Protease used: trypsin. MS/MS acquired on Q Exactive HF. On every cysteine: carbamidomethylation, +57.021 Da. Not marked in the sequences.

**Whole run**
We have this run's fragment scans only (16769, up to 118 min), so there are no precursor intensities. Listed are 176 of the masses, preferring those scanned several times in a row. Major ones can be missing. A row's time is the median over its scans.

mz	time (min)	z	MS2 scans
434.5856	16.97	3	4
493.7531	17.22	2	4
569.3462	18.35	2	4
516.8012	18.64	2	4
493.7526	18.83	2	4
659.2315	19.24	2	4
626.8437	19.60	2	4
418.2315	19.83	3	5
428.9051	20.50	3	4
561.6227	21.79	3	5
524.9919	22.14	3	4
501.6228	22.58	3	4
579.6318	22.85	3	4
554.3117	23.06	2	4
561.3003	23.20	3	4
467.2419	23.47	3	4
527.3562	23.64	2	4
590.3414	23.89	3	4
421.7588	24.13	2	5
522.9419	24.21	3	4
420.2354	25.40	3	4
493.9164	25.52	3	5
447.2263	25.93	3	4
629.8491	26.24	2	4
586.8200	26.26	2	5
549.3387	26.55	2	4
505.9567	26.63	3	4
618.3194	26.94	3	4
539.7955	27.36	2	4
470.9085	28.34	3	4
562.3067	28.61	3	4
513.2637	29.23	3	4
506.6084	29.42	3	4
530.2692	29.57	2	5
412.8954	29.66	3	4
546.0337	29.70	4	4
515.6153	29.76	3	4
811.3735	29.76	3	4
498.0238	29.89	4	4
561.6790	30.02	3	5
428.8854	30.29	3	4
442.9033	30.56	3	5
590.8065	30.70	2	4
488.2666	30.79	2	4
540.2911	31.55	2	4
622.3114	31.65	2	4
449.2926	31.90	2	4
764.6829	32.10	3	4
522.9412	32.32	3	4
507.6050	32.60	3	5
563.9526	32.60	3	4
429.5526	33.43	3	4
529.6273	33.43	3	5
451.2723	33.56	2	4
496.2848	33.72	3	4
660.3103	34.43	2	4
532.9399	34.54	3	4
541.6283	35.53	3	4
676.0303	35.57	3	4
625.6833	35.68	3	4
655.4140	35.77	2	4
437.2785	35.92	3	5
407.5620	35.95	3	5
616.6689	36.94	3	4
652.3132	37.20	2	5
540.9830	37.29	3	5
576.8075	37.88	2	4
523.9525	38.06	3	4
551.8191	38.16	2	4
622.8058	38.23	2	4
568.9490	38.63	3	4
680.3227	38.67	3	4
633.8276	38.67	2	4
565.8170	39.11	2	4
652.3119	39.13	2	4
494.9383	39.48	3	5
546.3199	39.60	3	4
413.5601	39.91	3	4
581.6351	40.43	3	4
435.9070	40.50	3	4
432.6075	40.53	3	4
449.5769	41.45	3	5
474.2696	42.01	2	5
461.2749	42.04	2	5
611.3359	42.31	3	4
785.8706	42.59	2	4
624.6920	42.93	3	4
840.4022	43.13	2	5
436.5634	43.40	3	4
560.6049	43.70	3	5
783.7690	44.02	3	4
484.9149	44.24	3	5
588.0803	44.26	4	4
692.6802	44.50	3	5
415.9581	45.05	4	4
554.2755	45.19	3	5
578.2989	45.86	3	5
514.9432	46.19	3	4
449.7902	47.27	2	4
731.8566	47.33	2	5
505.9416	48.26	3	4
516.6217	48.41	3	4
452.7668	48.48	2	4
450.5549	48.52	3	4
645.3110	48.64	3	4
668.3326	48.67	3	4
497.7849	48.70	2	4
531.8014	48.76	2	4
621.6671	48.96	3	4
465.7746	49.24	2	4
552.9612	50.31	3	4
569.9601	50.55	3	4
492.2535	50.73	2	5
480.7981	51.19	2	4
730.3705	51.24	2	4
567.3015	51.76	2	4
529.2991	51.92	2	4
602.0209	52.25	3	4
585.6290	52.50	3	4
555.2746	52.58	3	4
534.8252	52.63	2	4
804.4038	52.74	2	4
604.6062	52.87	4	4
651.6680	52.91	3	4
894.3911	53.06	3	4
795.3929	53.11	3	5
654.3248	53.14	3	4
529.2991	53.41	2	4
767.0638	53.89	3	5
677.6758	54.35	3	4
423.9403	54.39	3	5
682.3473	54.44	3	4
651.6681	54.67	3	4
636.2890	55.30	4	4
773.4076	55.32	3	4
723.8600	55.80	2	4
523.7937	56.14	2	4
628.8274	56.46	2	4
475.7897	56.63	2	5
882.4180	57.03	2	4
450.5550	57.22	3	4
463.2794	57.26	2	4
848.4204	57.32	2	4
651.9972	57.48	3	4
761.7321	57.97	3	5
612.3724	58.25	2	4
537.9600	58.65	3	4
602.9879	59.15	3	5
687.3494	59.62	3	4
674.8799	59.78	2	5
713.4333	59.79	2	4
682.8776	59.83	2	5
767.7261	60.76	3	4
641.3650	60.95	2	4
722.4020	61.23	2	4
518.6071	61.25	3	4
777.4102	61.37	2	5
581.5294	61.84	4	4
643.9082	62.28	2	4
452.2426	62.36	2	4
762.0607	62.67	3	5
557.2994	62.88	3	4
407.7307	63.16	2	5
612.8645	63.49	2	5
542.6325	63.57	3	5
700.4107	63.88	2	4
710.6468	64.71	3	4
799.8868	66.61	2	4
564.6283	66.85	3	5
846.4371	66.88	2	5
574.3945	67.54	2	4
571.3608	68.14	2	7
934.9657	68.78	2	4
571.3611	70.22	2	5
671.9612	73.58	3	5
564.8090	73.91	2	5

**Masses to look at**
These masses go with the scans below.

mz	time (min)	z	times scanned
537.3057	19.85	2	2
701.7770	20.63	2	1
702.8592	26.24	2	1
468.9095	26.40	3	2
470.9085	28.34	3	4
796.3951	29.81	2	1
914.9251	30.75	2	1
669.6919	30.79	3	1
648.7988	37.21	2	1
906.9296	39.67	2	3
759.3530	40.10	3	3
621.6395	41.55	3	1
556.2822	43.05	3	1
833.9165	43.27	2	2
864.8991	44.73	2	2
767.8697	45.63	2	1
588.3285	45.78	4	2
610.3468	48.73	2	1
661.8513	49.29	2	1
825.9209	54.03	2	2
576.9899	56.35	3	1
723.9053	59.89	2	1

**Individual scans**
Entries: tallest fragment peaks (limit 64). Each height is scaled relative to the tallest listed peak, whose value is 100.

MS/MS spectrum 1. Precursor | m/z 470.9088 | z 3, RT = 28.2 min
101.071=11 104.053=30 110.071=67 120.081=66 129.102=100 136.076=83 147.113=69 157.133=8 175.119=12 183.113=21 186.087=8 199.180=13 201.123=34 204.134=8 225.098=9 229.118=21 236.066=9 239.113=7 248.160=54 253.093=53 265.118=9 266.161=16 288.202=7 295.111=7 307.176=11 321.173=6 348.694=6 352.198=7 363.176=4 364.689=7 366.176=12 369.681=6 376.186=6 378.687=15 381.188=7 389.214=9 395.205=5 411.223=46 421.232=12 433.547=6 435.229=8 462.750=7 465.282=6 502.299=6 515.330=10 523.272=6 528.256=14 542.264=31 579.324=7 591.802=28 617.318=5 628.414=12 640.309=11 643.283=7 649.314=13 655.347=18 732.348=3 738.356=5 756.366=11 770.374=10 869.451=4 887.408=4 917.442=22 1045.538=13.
Peptide call: no peptide assigned

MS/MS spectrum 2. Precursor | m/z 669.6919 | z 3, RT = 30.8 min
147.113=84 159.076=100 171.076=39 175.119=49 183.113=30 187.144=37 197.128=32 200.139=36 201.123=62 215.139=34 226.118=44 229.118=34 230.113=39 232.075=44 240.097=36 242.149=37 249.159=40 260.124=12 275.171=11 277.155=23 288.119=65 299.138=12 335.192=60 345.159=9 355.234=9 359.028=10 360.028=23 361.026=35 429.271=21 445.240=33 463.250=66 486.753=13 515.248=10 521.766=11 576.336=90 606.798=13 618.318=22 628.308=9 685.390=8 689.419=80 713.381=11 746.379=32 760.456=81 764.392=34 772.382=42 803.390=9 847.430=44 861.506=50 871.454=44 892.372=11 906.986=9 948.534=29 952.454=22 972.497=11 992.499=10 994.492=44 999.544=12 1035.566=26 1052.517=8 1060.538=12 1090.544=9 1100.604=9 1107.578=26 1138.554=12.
Peptide call: SAELNKEVTSSTALIQTSK (high)
Peak assignments:
  147.113 y1+
  335.192 y3+
  463.250 y4+
  576.336 y5+
  689.419 y6+
  760.456 y7+
  861.506 y8+
  948.534 y9+
  1035.566 y10+
  159.076 b2+
  288.119 b3+
  515.248 b5+
  772.382 b7+
  871.454 b8+
  972.497 b9+
  486.753 b9++
  445.240 y4-H2O+
  764.392 b15-NH3++
  260.124 a3+
  183.113 internal VT-H2O
  201.123 internal VT
  229.118 internal EV
  230.113 internal QT
  242.149 internal IQ
  355.234 internal LIQ

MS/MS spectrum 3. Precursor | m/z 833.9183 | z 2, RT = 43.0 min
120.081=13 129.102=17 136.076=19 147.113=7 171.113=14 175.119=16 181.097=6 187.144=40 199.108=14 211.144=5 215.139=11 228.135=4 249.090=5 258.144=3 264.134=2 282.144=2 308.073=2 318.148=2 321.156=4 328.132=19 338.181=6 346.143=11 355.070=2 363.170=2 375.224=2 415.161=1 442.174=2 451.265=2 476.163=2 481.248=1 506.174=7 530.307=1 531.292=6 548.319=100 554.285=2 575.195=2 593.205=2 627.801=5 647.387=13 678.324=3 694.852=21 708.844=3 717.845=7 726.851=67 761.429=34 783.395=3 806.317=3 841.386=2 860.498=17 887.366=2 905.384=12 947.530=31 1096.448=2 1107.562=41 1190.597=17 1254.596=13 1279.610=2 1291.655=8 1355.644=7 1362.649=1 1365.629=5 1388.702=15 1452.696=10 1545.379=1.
Peptide call: TLPTM[Oxidation]CSVNVPLYR (high)
Peak assignments:
  175.119 y1+
  338.181 y2+
  451.265 y3+
  548.319 y4+
  647.387 y5+
  761.429 y6+
  860.498 y7+
  947.530 y8+
  1107.562 y9+
  554.285 y9++
  1254.596 y10+
  627.801 y10++
  1355.644 y11+
  678.324 y11++
  1452.696 y12+
  726.851 y12++
  783.395 y13++
  215.139 b2+
  321.156 y2-NH3+
  530.307 y4-H2O+
  531.292 y4-NH3+
  1190.597 y10-CH4SO+
  1388.702 y12-CH4SO+
  694.852 y12-CH4SO++
  717.845 y12-H2O++
  187.144 a2+
  171.113 internal PT-CO
  181.097 internal PT-H2O
  199.108 internal PT
  211.144 internal LP
  249.090 internal TM[Oxidation]
  308.073 internal M[Oxidation]C
  328.132 internal PTM[Oxidation]-H2O
  346.143 internal PTM[Oxidation]
  506.174 internal PTM[Oxidation]C
  593.205 internal PTM[Oxidation]CS
  136.076 imm Y

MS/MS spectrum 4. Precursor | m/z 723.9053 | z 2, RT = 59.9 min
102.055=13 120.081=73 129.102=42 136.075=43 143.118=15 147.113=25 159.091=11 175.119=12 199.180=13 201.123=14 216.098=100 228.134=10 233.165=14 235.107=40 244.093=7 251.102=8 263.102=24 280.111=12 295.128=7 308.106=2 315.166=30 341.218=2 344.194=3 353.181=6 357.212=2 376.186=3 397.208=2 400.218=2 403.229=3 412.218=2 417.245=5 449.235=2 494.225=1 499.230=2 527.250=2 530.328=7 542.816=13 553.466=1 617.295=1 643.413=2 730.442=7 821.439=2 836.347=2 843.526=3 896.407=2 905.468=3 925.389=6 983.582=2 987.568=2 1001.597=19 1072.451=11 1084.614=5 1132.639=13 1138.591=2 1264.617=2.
Peptide call: TNVMGTLSLLQAAK (high)
Peak assignments:
  147.113 y1+
  417.245 y4+
  530.328 y5+
  643.413 y6+
  730.442 y7+
  843.526 y8+
  1001.597 y10+
  1132.639 y11+
  216.098 b2+
  315.166 b3+
  129.102 y1-H2O+
  201.123 y2-NH3+
  400.218 y4-NH3+
  357.212 y7-NH3++
  983.582 y10-H2O+

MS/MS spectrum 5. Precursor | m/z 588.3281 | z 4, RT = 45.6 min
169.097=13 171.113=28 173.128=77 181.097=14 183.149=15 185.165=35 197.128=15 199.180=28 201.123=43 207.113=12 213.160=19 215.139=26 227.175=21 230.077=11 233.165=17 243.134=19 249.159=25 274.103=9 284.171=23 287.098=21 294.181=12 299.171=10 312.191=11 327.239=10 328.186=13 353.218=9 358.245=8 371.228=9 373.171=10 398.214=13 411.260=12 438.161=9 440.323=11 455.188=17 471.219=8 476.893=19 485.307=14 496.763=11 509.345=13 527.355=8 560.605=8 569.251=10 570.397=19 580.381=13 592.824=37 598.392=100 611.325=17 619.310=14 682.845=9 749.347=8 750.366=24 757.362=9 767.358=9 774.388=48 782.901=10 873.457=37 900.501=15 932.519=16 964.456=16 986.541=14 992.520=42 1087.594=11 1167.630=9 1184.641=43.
Peptide call: KVVISAPAGNDLPTIVYNVNHK isolated at M+1 (medium); alternatively KVVISAPAGN[Deamidated]DLPTIVYNVNHK (very low)
Deamidation and a 13C precursor both add about 1 Da.
Peak assignments (first sequence):
  284.171 y2+
  398.214 y3+
  611.325 y5+
  774.388 y6+
  873.457 y7+
  986.541 y8+
  1087.594 y9+
  1184.641 y10+
  592.824 y10++
  327.239 b3+
  440.323 b4+
  527.355 b5+
  598.392 b6+
  757.362 y6-NH3+
  509.345 b5-H2O+
  580.381 b6-H2O+
  570.397 a6+
  287.098 internal GND
  294.181 internal LPT-H2O
  312.191 internal LPT
  371.228 internal VISA
  411.260 internal PTIV
  455.188 internal PAGND

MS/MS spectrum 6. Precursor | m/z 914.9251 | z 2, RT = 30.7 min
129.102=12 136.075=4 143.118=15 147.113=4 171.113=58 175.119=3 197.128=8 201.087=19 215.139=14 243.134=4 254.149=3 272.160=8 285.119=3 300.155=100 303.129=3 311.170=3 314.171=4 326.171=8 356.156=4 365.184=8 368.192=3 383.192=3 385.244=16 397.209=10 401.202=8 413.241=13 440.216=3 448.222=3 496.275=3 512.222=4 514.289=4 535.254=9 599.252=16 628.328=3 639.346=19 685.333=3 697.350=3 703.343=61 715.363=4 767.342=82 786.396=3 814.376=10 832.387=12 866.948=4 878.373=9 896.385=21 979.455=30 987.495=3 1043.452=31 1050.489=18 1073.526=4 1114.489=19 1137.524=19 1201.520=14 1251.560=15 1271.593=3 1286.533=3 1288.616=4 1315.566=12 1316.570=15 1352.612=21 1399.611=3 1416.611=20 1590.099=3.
Peptide call: VAEITNSAFEPSSMM[Oxidation]AK (fairly high)
Peak assignments:
  147.113 y1+
  365.184 y3+
  767.342 y7+
  896.385 y8+
  1043.452 y9+
  1114.489 y10+
  1201.520 y11+
  1315.566 y12+
  1416.611 y13+
  171.113 b2+
  300.155 b3+
  413.241 b4+
  514.289 b5+
  628.328 b6+
  715.363 b7+
  786.396 b8+
  129.102 y1-H2O+
  703.343 y7-CH4SO+
  832.387 y8-CH4SO+
  878.373 y8-H2O+
  979.455 y9-CH4SO+
  1050.489 y10-CH4SO+
  1137.524 y11-CH4SO+
  1251.560 y12-CH4SO+
  1352.612 y13-CH4SO+
  496.275 b5-H2O+
  697.350 b7-H2O+
  143.118 a2+
  272.160 a3+
  385.244 a4+
  197.128 internal IT-H2O
  201.087 internal AE
  215.139 internal IT
  243.134 internal EI
  285.119 internal TNS-H2O
  303.129 internal TNS
  314.171 internal AEI
  1316.570 y12+ iso1

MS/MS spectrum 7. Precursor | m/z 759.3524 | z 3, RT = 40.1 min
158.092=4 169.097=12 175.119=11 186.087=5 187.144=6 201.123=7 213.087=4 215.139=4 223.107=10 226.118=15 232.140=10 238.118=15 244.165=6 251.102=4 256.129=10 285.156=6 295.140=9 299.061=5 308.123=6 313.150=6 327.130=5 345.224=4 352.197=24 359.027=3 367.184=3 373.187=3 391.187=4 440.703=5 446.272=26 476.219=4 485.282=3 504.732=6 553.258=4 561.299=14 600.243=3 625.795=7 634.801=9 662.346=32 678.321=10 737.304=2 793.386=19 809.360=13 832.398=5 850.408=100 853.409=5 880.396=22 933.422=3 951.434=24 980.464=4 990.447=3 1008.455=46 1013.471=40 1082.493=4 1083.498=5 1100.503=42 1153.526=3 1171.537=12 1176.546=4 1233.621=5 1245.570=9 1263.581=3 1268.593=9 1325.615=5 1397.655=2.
Peptide call: TLHPDNMAAGPASYGMTDTLGR (high)
Peak assignments:
  175.119 y1+
  232.140 y2+
  345.224 y3+
  446.272 y4+
  561.299 y5+
  662.346 y6+
  793.386 y7+
  850.408 y8+
  1013.471 y9+
  1100.503 y10+
  1171.537 y11+
  1268.593 y12+
  634.801 y12++
  1325.615 y13+
  215.139 b2+
  352.197 b3+
  678.321 b6+
  809.360 b7+
  880.396 b8+
  440.703 b8++
  951.434 b9+
  476.219 b9++
  1008.455 b10+
  504.732 b10++
  553.258 b11++
  1176.546 b12+
  1263.581 b13+
  158.092 y1-NH3+
  832.398 y8-H2O+
  1082.493 y10-H2O+
  1153.526 y11-H2O+
  625.795 y12-H2O++
  933.422 b9-H2O+
  990.447 b10-H2O+
  1245.570 b13-H2O+
  187.144 a2+
  980.464 a10+
  169.097 internal PA
  213.087 internal PD
  223.107 internal SY-CO
  226.118 internal AGP
  238.118 internal PAS-H2O
  251.102 internal SY
  256.129 internal PAS
  308.123 internal SYG
  313.150 internal GPAS
  327.130 internal PDN
  600.243 internal PDNMAA
  1083.498 y10-H2O+ iso1

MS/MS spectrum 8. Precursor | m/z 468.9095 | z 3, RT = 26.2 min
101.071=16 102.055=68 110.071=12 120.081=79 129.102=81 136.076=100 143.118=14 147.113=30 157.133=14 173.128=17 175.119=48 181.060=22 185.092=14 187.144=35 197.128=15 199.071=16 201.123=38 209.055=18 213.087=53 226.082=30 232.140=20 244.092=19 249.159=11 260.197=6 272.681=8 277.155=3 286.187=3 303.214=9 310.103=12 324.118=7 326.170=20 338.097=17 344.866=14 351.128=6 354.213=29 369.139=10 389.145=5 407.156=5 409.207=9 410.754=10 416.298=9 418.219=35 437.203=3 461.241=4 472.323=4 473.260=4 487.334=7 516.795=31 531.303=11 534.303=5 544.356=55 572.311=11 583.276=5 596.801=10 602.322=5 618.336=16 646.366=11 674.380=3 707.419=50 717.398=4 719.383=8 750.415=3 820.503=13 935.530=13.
Peptide call: ENEPDIYGAIKR (high)
Peak assignments:
  175.119 y1+
  303.214 y2+
  416.298 y3+
  487.334 y4+
  544.356 y5+
  272.681 y5++
  707.419 y6+
  354.213 y6++
  820.503 y7+
  410.754 y7++
  935.530 y8+
  516.795 y9++
  344.866 y9+++
  244.092 b2+
  286.187 y2-NH3+
  572.311 y10-H2O++
  226.082 b2-H2O+
  102.055 a1+
  185.092 internal PD-CO
  213.087 internal PD
  249.159 internal IY-CO
  277.155 internal IY
  326.170 internal PDI
  136.076 imm Y

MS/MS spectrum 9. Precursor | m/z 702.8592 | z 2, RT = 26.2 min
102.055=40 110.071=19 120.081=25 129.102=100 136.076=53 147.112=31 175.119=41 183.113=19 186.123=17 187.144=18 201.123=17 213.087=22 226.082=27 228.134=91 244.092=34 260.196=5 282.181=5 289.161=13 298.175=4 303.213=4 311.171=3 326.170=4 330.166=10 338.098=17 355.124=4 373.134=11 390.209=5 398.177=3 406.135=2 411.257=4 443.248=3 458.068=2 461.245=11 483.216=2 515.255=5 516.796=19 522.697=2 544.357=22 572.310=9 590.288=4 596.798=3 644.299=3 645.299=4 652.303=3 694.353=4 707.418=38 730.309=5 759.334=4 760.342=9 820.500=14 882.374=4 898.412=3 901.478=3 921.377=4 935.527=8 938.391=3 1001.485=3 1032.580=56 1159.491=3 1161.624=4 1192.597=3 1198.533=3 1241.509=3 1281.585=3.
Same neutral mass as scan 8, in a different charge state and at about the same time. The peaks in common include scan 8's b2+, y1+, y2+, y5+, y6+, y7+, y8+ and y9++.
Peptide call: ENEPDIYGAIKR (high)
Peak assignments:
  175.119 y1+
  303.213 y2+
  544.357 y5+
  707.418 y6+
  820.500 y7+
  935.527 y8+
  1032.580 y9+
  516.796 y9++
  1161.624 y10+
  244.092 b2+
  373.134 b3+
  572.310 y10-H2O++
  226.082 b2-H2O+
  355.124 b3-H2O+
  102.055 a1+
  213.087 internal PD
  326.170 internal PDI
  136.076 imm Y

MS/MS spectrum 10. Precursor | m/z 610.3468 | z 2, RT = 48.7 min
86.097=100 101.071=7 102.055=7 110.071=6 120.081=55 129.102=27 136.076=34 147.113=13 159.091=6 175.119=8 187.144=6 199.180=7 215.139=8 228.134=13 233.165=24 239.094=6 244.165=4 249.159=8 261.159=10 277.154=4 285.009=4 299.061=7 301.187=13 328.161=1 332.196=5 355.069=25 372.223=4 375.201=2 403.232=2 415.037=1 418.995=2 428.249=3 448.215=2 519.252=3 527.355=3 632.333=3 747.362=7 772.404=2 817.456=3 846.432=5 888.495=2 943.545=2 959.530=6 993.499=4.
Peptide call: FIAAGQLFAPGK (high)
Peak assignments:
  147.113 y1+
  301.187 y3+
  372.223 y4+
  817.456 y8+
  888.495 y9+
  959.530 y10+
  261.159 b2+
  332.196 b3+
  403.232 b4+
  129.102 y1-H2O+
  233.165 a2+
  328.161 internal AAGQ
  86.097 imm L/I
  101.071 imm Q
  120.081 imm F

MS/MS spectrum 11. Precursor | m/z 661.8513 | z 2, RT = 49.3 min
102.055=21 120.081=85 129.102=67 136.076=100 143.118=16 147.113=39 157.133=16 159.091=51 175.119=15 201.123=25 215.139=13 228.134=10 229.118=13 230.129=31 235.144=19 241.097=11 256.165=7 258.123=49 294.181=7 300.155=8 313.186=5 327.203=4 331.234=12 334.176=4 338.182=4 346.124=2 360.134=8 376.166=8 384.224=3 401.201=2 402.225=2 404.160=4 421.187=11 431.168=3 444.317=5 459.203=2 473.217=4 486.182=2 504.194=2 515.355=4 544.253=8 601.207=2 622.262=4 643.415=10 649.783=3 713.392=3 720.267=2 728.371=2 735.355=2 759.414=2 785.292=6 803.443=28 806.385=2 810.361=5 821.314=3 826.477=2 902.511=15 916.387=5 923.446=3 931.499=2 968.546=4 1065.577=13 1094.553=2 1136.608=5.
Peptide call: WAYVCGAAIAIK (high)
Peak assignments:
  147.113 y1+
  331.234 y3+
  444.317 y4+
  515.355 y5+
  643.415 y7+
  803.443 y8+
  402.225 y8++
  902.511 y9+
  1065.577 y10+
  1136.608 y11+
  258.123 b2+
  421.187 b3+
  129.102 y1-H2O+
  230.129 a2+
  256.165 internal AAI
  313.186 internal GAAI
  327.203 internal AAIA
  334.176 internal AYV
  360.134 internal CGAA
  136.076 imm Y
  159.091 imm W

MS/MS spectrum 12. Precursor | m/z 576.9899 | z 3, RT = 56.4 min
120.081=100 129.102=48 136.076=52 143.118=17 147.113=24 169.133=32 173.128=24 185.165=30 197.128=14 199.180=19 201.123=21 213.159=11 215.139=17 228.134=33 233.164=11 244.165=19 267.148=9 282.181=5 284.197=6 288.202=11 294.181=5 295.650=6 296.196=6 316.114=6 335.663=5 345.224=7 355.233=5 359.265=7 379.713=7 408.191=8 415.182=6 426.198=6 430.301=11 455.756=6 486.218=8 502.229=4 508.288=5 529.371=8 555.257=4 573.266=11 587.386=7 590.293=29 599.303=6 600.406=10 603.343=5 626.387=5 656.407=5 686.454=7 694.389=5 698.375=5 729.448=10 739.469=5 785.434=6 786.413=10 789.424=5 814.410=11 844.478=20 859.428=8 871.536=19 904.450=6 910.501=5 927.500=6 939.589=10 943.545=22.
Peptide call: AKDFQPVVDEAVALVK (high)
Peak assignments:
  147.113 y1+
  359.265 y3+
  430.301 y4+
  529.371 y5+
  600.406 y6+
  729.448 y7+
  844.478 y8+
  943.545 y9+
  590.293 b5+
  295.650 b5++
  786.413 b7+
  129.102 y1-H2O+
  573.266 b5-NH3+
  335.663 b6-NH3++
  284.197 internal VAL
  296.196 internal PVV
  316.114 internal DEA
  355.233 internal AVAL
  415.182 internal VDEA
  120.081 imm F

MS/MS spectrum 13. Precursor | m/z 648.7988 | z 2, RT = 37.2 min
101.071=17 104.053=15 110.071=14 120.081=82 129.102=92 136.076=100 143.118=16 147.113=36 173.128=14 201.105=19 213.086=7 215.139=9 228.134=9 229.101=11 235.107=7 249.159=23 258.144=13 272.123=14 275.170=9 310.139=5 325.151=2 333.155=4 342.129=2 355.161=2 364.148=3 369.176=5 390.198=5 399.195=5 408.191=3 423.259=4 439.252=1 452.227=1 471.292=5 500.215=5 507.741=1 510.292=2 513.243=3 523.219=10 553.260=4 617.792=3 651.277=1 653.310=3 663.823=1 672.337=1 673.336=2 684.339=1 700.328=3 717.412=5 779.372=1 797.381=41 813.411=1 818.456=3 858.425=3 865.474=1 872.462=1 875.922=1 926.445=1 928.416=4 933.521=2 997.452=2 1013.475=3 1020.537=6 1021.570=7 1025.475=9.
Peptide call: VGDPMPFYDQK (high)
Peak assignments:
  147.113 y1+
  275.170 y2+
  390.198 y3+
  553.260 y4+
  700.328 y5+
  797.381 y6+
  399.195 y6++
  928.416 y7+
  1025.475 y8+
  513.243 y8++
  272.123 b3+
  369.176 b4+
  500.215 b5+
  258.144 y2-NH3+
  779.372 y6-H2O+
  129.102 a2+
  201.105 internal PM-CO
  213.086 internal DP
  229.101 internal PM
  408.191 internal PFY
  523.219 internal PFYD
  651.277 internal PFYDQ
  101.071 imm Q
  104.053 imm M
  120.081 imm F
  136.076 imm Y

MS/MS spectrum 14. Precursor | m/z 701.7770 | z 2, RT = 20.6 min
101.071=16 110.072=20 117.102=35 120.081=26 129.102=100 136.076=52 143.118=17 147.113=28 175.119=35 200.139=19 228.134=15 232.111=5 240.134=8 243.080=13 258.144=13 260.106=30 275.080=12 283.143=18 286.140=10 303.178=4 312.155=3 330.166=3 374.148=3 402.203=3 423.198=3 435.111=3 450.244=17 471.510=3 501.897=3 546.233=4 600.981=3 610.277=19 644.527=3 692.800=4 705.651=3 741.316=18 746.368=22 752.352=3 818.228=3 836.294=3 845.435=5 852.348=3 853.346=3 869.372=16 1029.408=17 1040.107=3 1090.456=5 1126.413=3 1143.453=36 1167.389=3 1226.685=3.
Peptide call: VCNCQMCFQR (high)
Peak assignments:
  175.119 y1+
  303.178 y2+
  450.244 y3+
  610.277 y4+
  741.316 y5+
  869.372 y6+
  1029.408 y7+
  1143.453 y8+
  260.106 b2+
  374.148 b3+
  852.348 y6-NH3+
  1126.413 y8-NH3+
  232.111 a2+
  435.111 internal CNC
  101.071 imm Q
  120.081 imm F
  853.346 y6-NH3+ iso1

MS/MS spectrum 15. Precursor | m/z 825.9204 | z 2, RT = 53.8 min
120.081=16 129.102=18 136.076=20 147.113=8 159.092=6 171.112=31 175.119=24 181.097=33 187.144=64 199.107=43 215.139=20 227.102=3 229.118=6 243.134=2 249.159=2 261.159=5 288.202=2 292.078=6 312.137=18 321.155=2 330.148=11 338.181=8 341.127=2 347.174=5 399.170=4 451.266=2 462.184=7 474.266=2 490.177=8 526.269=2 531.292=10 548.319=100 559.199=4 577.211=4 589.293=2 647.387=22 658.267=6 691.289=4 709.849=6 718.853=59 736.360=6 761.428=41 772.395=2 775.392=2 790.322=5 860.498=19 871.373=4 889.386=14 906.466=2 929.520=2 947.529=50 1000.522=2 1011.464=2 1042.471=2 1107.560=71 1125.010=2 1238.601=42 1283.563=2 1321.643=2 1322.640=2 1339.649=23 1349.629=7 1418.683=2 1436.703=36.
Compared with scan 3, the neutral mass is about 16.00 Da lighter. Recurring here: scan 3's y2+, y3+, y4+, y5+, y6+, y7+, y8+ and y9+. Moved by the same mass, divided by the ion's charge: that scan's y10+ to 1238.601, y11+ to 1339.649, y12+ to 1436.703, y12++ to 718.853, y13++ to 775.392.
Peptide call: TLPTMCSVNVPLYR (high)
Peak assignments:
  175.119 y1+
  338.181 y2+
  451.266 y3+
  548.319 y4+
  647.387 y5+
  761.428 y6+
  860.498 y7+
  947.529 y8+
  474.266 y8++
  1107.560 y9+
  1238.601 y10+
  1339.649 y11+
  1436.703 y12+
  718.853 y12++
  775.392 y13++
  215.139 b2+
  321.155 y2-NH3+
  531.292 y4-NH3+
  929.520 y8-H2O+
  1321.643 y11-H2O+
  1418.683 y12-H2O+
  709.849 y12-H2O++
  526.269 b5-H2O+
  187.144 a2+
  171.112 internal PT-CO
  181.097 internal PT-H2O
  199.107 internal PT
  292.078 internal MC
  312.137 internal PTM-H2O
  330.148 internal PTM
  490.177 internal PTMC
  577.211 internal PTMCS
  136.076 imm Y
  1322.640 y11-H2O+ iso1

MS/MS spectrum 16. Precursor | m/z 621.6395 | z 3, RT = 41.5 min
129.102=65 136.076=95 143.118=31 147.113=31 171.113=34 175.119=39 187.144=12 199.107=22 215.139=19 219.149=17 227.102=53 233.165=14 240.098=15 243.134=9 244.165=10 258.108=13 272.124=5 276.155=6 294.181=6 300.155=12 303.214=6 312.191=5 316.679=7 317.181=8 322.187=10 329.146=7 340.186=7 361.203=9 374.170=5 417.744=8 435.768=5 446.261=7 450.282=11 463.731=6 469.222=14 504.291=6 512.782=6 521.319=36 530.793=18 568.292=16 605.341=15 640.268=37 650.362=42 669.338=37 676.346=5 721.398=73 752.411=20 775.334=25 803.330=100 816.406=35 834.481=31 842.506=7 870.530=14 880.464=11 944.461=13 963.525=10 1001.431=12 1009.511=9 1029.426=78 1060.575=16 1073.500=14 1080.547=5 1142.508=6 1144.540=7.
Peptide call: [Gln->pyro-Glu]-QADREGYPEIAEAFKR (high)
Peak assignments:
  175.119 y1+
  303.214 y2+
  450.282 y3+
  521.319 y4+
  650.362 y5+
  721.398 y6+
  361.203 y6++
  834.481 y7+
  417.744 y7++
  963.525 y8+
  1060.575 y9+
  530.793 y9++
  640.268 b6+
  803.330 b7+
  1029.426 b9+
  1142.508 b10+
  504.291 y4-NH3+
  316.679 y5-H2O++
  775.334 a7+
  1001.431 a9+
  199.107 internal PE-CO
  215.139 internal EI-CO
  227.102 internal PE
  243.134 internal EI
  272.124 internal AEA
  340.186 internal PEI
  136.076 imm Y

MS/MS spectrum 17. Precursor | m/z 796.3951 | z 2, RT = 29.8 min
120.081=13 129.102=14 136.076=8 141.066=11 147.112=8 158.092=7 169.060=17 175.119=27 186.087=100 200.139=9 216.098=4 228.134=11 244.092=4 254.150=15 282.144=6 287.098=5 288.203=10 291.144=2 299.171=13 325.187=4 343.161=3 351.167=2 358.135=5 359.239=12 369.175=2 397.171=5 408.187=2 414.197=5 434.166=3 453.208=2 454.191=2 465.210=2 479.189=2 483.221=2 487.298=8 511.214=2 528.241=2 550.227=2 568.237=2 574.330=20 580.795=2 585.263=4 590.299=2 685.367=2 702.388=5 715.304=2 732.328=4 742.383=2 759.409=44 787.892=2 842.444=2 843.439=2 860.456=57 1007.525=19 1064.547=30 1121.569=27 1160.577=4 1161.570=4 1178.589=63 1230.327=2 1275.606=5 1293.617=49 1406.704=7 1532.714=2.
Peptide call: ANLDGGGFTGQSQALR (high)
Peak assignments:
  175.119 y1+
  288.203 y2+
  359.239 y3+
  487.298 y4+
  574.330 y5+
  702.388 y6+
  759.409 y7+
  860.456 y8+
  1007.525 y9+
  1064.547 y10+
  1121.569 y11+
  1178.589 y12+
  1293.617 y13+
  1406.704 y14+
  186.087 b2+
  299.171 b3+
  414.197 b4+
  528.241 b6+
  585.263 b7+
  732.328 b8+
  685.367 y6-NH3+
  742.383 y7-NH3+
  842.444 y8-H2O+
  1160.577 y12-H2O+
  1161.570 y12-NH3+
  580.795 y12-H2O++
  1275.606 y13-H2O+
  169.060 b2-NH3+
  282.144 b3-NH3+
  397.171 b4-NH3+
  453.208 b5-H2O+
  454.191 b5-NH3+
  511.214 b6-NH3+
  568.237 b7-NH3+
  715.304 b8-NH3+
  158.092 a2+
  200.139 internal NL-CO
  216.098 internal QS
  228.134 internal NL
  287.098 internal DGGG
  343.161 internal NLD
  120.081 imm F
  843.439 y8-H2O+ iso1

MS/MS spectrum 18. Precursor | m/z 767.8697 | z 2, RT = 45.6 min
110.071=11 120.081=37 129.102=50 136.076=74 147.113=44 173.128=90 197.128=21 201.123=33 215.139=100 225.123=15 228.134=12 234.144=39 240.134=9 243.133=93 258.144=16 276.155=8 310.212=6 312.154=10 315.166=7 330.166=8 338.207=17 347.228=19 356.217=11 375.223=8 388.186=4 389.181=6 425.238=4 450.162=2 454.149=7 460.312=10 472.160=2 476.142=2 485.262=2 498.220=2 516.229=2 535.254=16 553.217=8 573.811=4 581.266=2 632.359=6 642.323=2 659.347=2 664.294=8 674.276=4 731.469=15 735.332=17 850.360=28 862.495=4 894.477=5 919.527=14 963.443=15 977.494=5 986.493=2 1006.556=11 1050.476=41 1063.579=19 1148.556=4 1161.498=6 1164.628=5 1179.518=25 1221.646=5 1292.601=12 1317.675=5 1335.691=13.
Peptide call: ELLESLDAECVEK (high)
Peak assignments:
  147.113 y1+
  276.155 y2+
  375.223 y3+
  535.254 y4+
  664.294 y5+
  735.332 y6+
  850.360 y7+
  963.443 y8+
  1050.476 y9+
  1179.518 y10+
  1292.601 y11+
  243.133 b2+
  356.217 b3+
  485.262 b4+
  129.102 y1-H2O+
  258.144 y2-H2O+
  1161.498 y10-H2O+
  225.123 b2-H2O+
  338.207 b3-H2O+
  215.139 a2+
  173.128 internal SL-CO
  201.123 internal SL
  312.154 internal LES-H2O
  330.166 internal LES
  476.142 internal DAEC

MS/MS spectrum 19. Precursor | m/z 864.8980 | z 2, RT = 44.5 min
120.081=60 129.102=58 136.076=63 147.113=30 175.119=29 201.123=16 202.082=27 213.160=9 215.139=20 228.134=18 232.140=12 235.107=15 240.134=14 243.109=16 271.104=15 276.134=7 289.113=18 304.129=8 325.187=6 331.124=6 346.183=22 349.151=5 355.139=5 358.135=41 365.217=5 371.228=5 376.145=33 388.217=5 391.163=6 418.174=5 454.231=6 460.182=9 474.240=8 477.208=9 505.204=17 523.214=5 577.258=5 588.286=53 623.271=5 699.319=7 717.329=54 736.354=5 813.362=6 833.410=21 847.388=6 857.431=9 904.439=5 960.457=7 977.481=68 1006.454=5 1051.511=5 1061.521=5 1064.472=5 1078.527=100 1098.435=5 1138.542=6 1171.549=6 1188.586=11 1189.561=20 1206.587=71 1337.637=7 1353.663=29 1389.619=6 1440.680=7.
Peptide call: SSNSFQTLFENQNGR (high)
Peak assignments:
  175.119 y1+
  232.140 y2+
  346.183 y3+
  474.240 y4+
  588.286 y5+
  717.329 y6+
  977.481 y8+
  1078.527 y9+
  1206.587 y10+
  1353.663 y11+
  1440.680 y12+
  289.113 b3+
  376.145 b4+
  523.214 b5+
  699.319 y6-H2O+
  960.457 y8-NH3+
  1189.561 y10-NH3+
  271.104 b3-H2O+
  358.135 b4-H2O+
  505.204 b5-H2O+
  847.388 b8-H2O+
  202.082 internal SN
  215.139 internal TL
  235.107 internal SF
  243.109 internal NQ
  276.134 internal FQ
  349.151 internal NSF
  391.163 internal FEN
  477.208 internal NSFQ
  120.081 imm F

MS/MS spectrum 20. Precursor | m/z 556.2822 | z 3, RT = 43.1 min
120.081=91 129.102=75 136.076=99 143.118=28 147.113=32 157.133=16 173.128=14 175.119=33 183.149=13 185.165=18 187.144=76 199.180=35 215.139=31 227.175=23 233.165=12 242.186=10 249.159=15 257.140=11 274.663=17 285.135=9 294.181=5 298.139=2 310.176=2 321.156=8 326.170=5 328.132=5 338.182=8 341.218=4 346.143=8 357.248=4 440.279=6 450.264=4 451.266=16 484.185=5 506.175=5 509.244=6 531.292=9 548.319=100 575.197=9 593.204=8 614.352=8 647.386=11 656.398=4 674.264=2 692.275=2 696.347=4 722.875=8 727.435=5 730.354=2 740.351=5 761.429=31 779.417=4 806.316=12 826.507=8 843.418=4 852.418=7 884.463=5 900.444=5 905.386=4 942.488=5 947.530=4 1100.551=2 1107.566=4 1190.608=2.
The same neutral mass as scan 3, at another charge and at about the same time. Recurring here: scan 3's y1+, y2+, y3+, y4+, y5+, y6+, y8+ and y9+.
Peptide call: TLPTM[Oxidation]CSVNVPLYR (high)
Peak assignments:
  175.119 y1+
  338.182 y2+
  451.266 y3+
  548.319 y4+
  274.663 y4++
  647.386 y5+
  761.429 y6+
  947.530 y8+
  1107.566 y9+
  215.139 b2+
  321.156 y2-NH3+
  531.292 y4-NH3+
  294.181 b3-H2O+
  187.144 a2+
  328.132 internal PTM[Oxidation]-H2O
  346.143 internal PTM[Oxidation]
  506.175 internal PTM[Oxidation]C
  593.204 internal PTM[Oxidation]CS
  692.275 internal PTM[Oxidation]CSV
  136.076 imm Y

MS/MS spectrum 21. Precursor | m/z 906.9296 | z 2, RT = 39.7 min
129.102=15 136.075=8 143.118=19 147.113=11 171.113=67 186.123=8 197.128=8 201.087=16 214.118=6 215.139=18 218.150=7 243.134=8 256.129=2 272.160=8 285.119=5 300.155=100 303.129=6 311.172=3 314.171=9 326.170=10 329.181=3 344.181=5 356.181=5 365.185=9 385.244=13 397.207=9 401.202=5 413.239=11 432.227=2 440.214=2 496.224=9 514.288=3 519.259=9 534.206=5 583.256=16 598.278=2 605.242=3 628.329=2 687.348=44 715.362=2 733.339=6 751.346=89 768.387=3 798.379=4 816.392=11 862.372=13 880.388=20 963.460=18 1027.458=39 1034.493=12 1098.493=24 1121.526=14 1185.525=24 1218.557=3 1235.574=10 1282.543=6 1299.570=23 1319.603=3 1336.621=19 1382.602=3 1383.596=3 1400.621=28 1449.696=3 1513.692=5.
Relative to scan 6, the neutral mass is about 15.99 Da lighter. Recurring here: that scan's b2+, b3+, b4+, b5+, b6+, b7+ and y1+. Moved by the same mass: scan 6's y7+ to 751.346, y8+ to 880.388, y9+ to 1027.458, y10+ to 1098.493, y11+ to 1185.525.
Peptide call: VAEITNSAFEPSSMMAK (high)
Peak assignments:
  147.113 y1+
  218.150 y2+
  751.346 y7+
  880.388 y8+
  1027.458 y9+
  1098.493 y10+
  1185.525 y11+
  1299.570 y12+
  1400.621 y13+
  1513.692 y14+
  171.113 b2+
  300.155 b3+
  413.239 b4+
  514.288 b5+
  628.329 b6+
  715.362 b7+
  129.102 y1-H2O+
  733.339 y7-H2O+
  862.372 y8-H2O+
  1282.543 y12-NH3+
  1382.602 y13-H2O+
  1383.596 y13-NH3+
  768.387 b8-H2O+
  143.118 a2+
  272.160 a3+
  385.244 a4+
  197.128 internal IT-H2O
  201.087 internal AE
  215.139 internal IT
  243.134 internal EI
  285.119 internal TNS-H2O
  303.129 internal TNS
  311.172 internal ITN-H2O
  314.171 internal AEI
  326.170 internal EIT-H2O
  329.181 internal ITN
  344.181 internal EIT
  534.206 internal PSSMM
  605.242 internal PSSMMA

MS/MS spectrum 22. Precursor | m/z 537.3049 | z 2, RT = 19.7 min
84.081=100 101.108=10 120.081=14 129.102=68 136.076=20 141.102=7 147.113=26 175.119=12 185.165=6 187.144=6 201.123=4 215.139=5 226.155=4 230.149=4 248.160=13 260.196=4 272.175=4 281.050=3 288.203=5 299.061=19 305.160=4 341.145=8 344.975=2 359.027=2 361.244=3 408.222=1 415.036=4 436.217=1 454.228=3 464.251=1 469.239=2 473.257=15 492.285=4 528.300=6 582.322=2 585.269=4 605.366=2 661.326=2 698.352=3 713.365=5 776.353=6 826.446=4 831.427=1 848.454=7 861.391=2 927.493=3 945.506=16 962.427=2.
Peptide call: KPM[Oxidation]DPKITK (high)
Peak assignments:
  147.113 y1+
  248.160 y2+
  361.244 y3+
  848.454 y7+
  945.506 y8+
  473.257 y8++
  226.155 b2+
  585.269 b5+
  713.365 b6+
  826.446 b7+
  927.493 b8+
  464.251 b8++
  129.102 y1-H2O+
  230.149 y2-H2O+
  831.427 y7-NH3+
  101.108 a1+
  528.300 precursor-H2O++
  698.352 internal PM[Oxidation]DPKI
  84.081 imm K-NH3

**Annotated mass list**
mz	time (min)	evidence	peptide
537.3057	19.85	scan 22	KPM[Oxidation]DPKITK
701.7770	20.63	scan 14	VCNCQMCFQR
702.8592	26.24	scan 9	ENEPDIYGAIKR
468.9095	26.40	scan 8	ENEPDIYGAIKR
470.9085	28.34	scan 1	unassigned
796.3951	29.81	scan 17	ANLDGGGFTGQSQALR
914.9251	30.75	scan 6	VAEITNSAFEPSSMM[Oxidation]AK
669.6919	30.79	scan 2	SAELNKEVTSSTALIQTSK
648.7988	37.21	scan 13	VGDPMPFYDQK
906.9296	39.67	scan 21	VAEITNSAFEPSSMMAK
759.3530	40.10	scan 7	TLHPDNMAAGPASYGMTDTLGR
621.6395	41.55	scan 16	[Gln->pyro-Glu]-QADREGYPEIAEAFKR
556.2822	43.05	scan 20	TLPTM[Oxidation]CSVNVPLYR
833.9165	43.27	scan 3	TLPTM[Oxidation]CSVNVPLYR
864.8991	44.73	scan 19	SSNSFQTLFENQNGR
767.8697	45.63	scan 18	ELLESLDAECVEK
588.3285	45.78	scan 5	KVVISAPAGNDLPTIVYNVNHK isolated at M+1 (uncertain)
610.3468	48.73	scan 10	FIAAGQLFAPGK
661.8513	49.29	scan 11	WAYVCGAAIAIK
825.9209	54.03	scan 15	TLPTMCSVNVPLYR
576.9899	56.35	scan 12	AKDFQPVVDEAVALVK
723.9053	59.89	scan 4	TNVMGTLSLLQAAK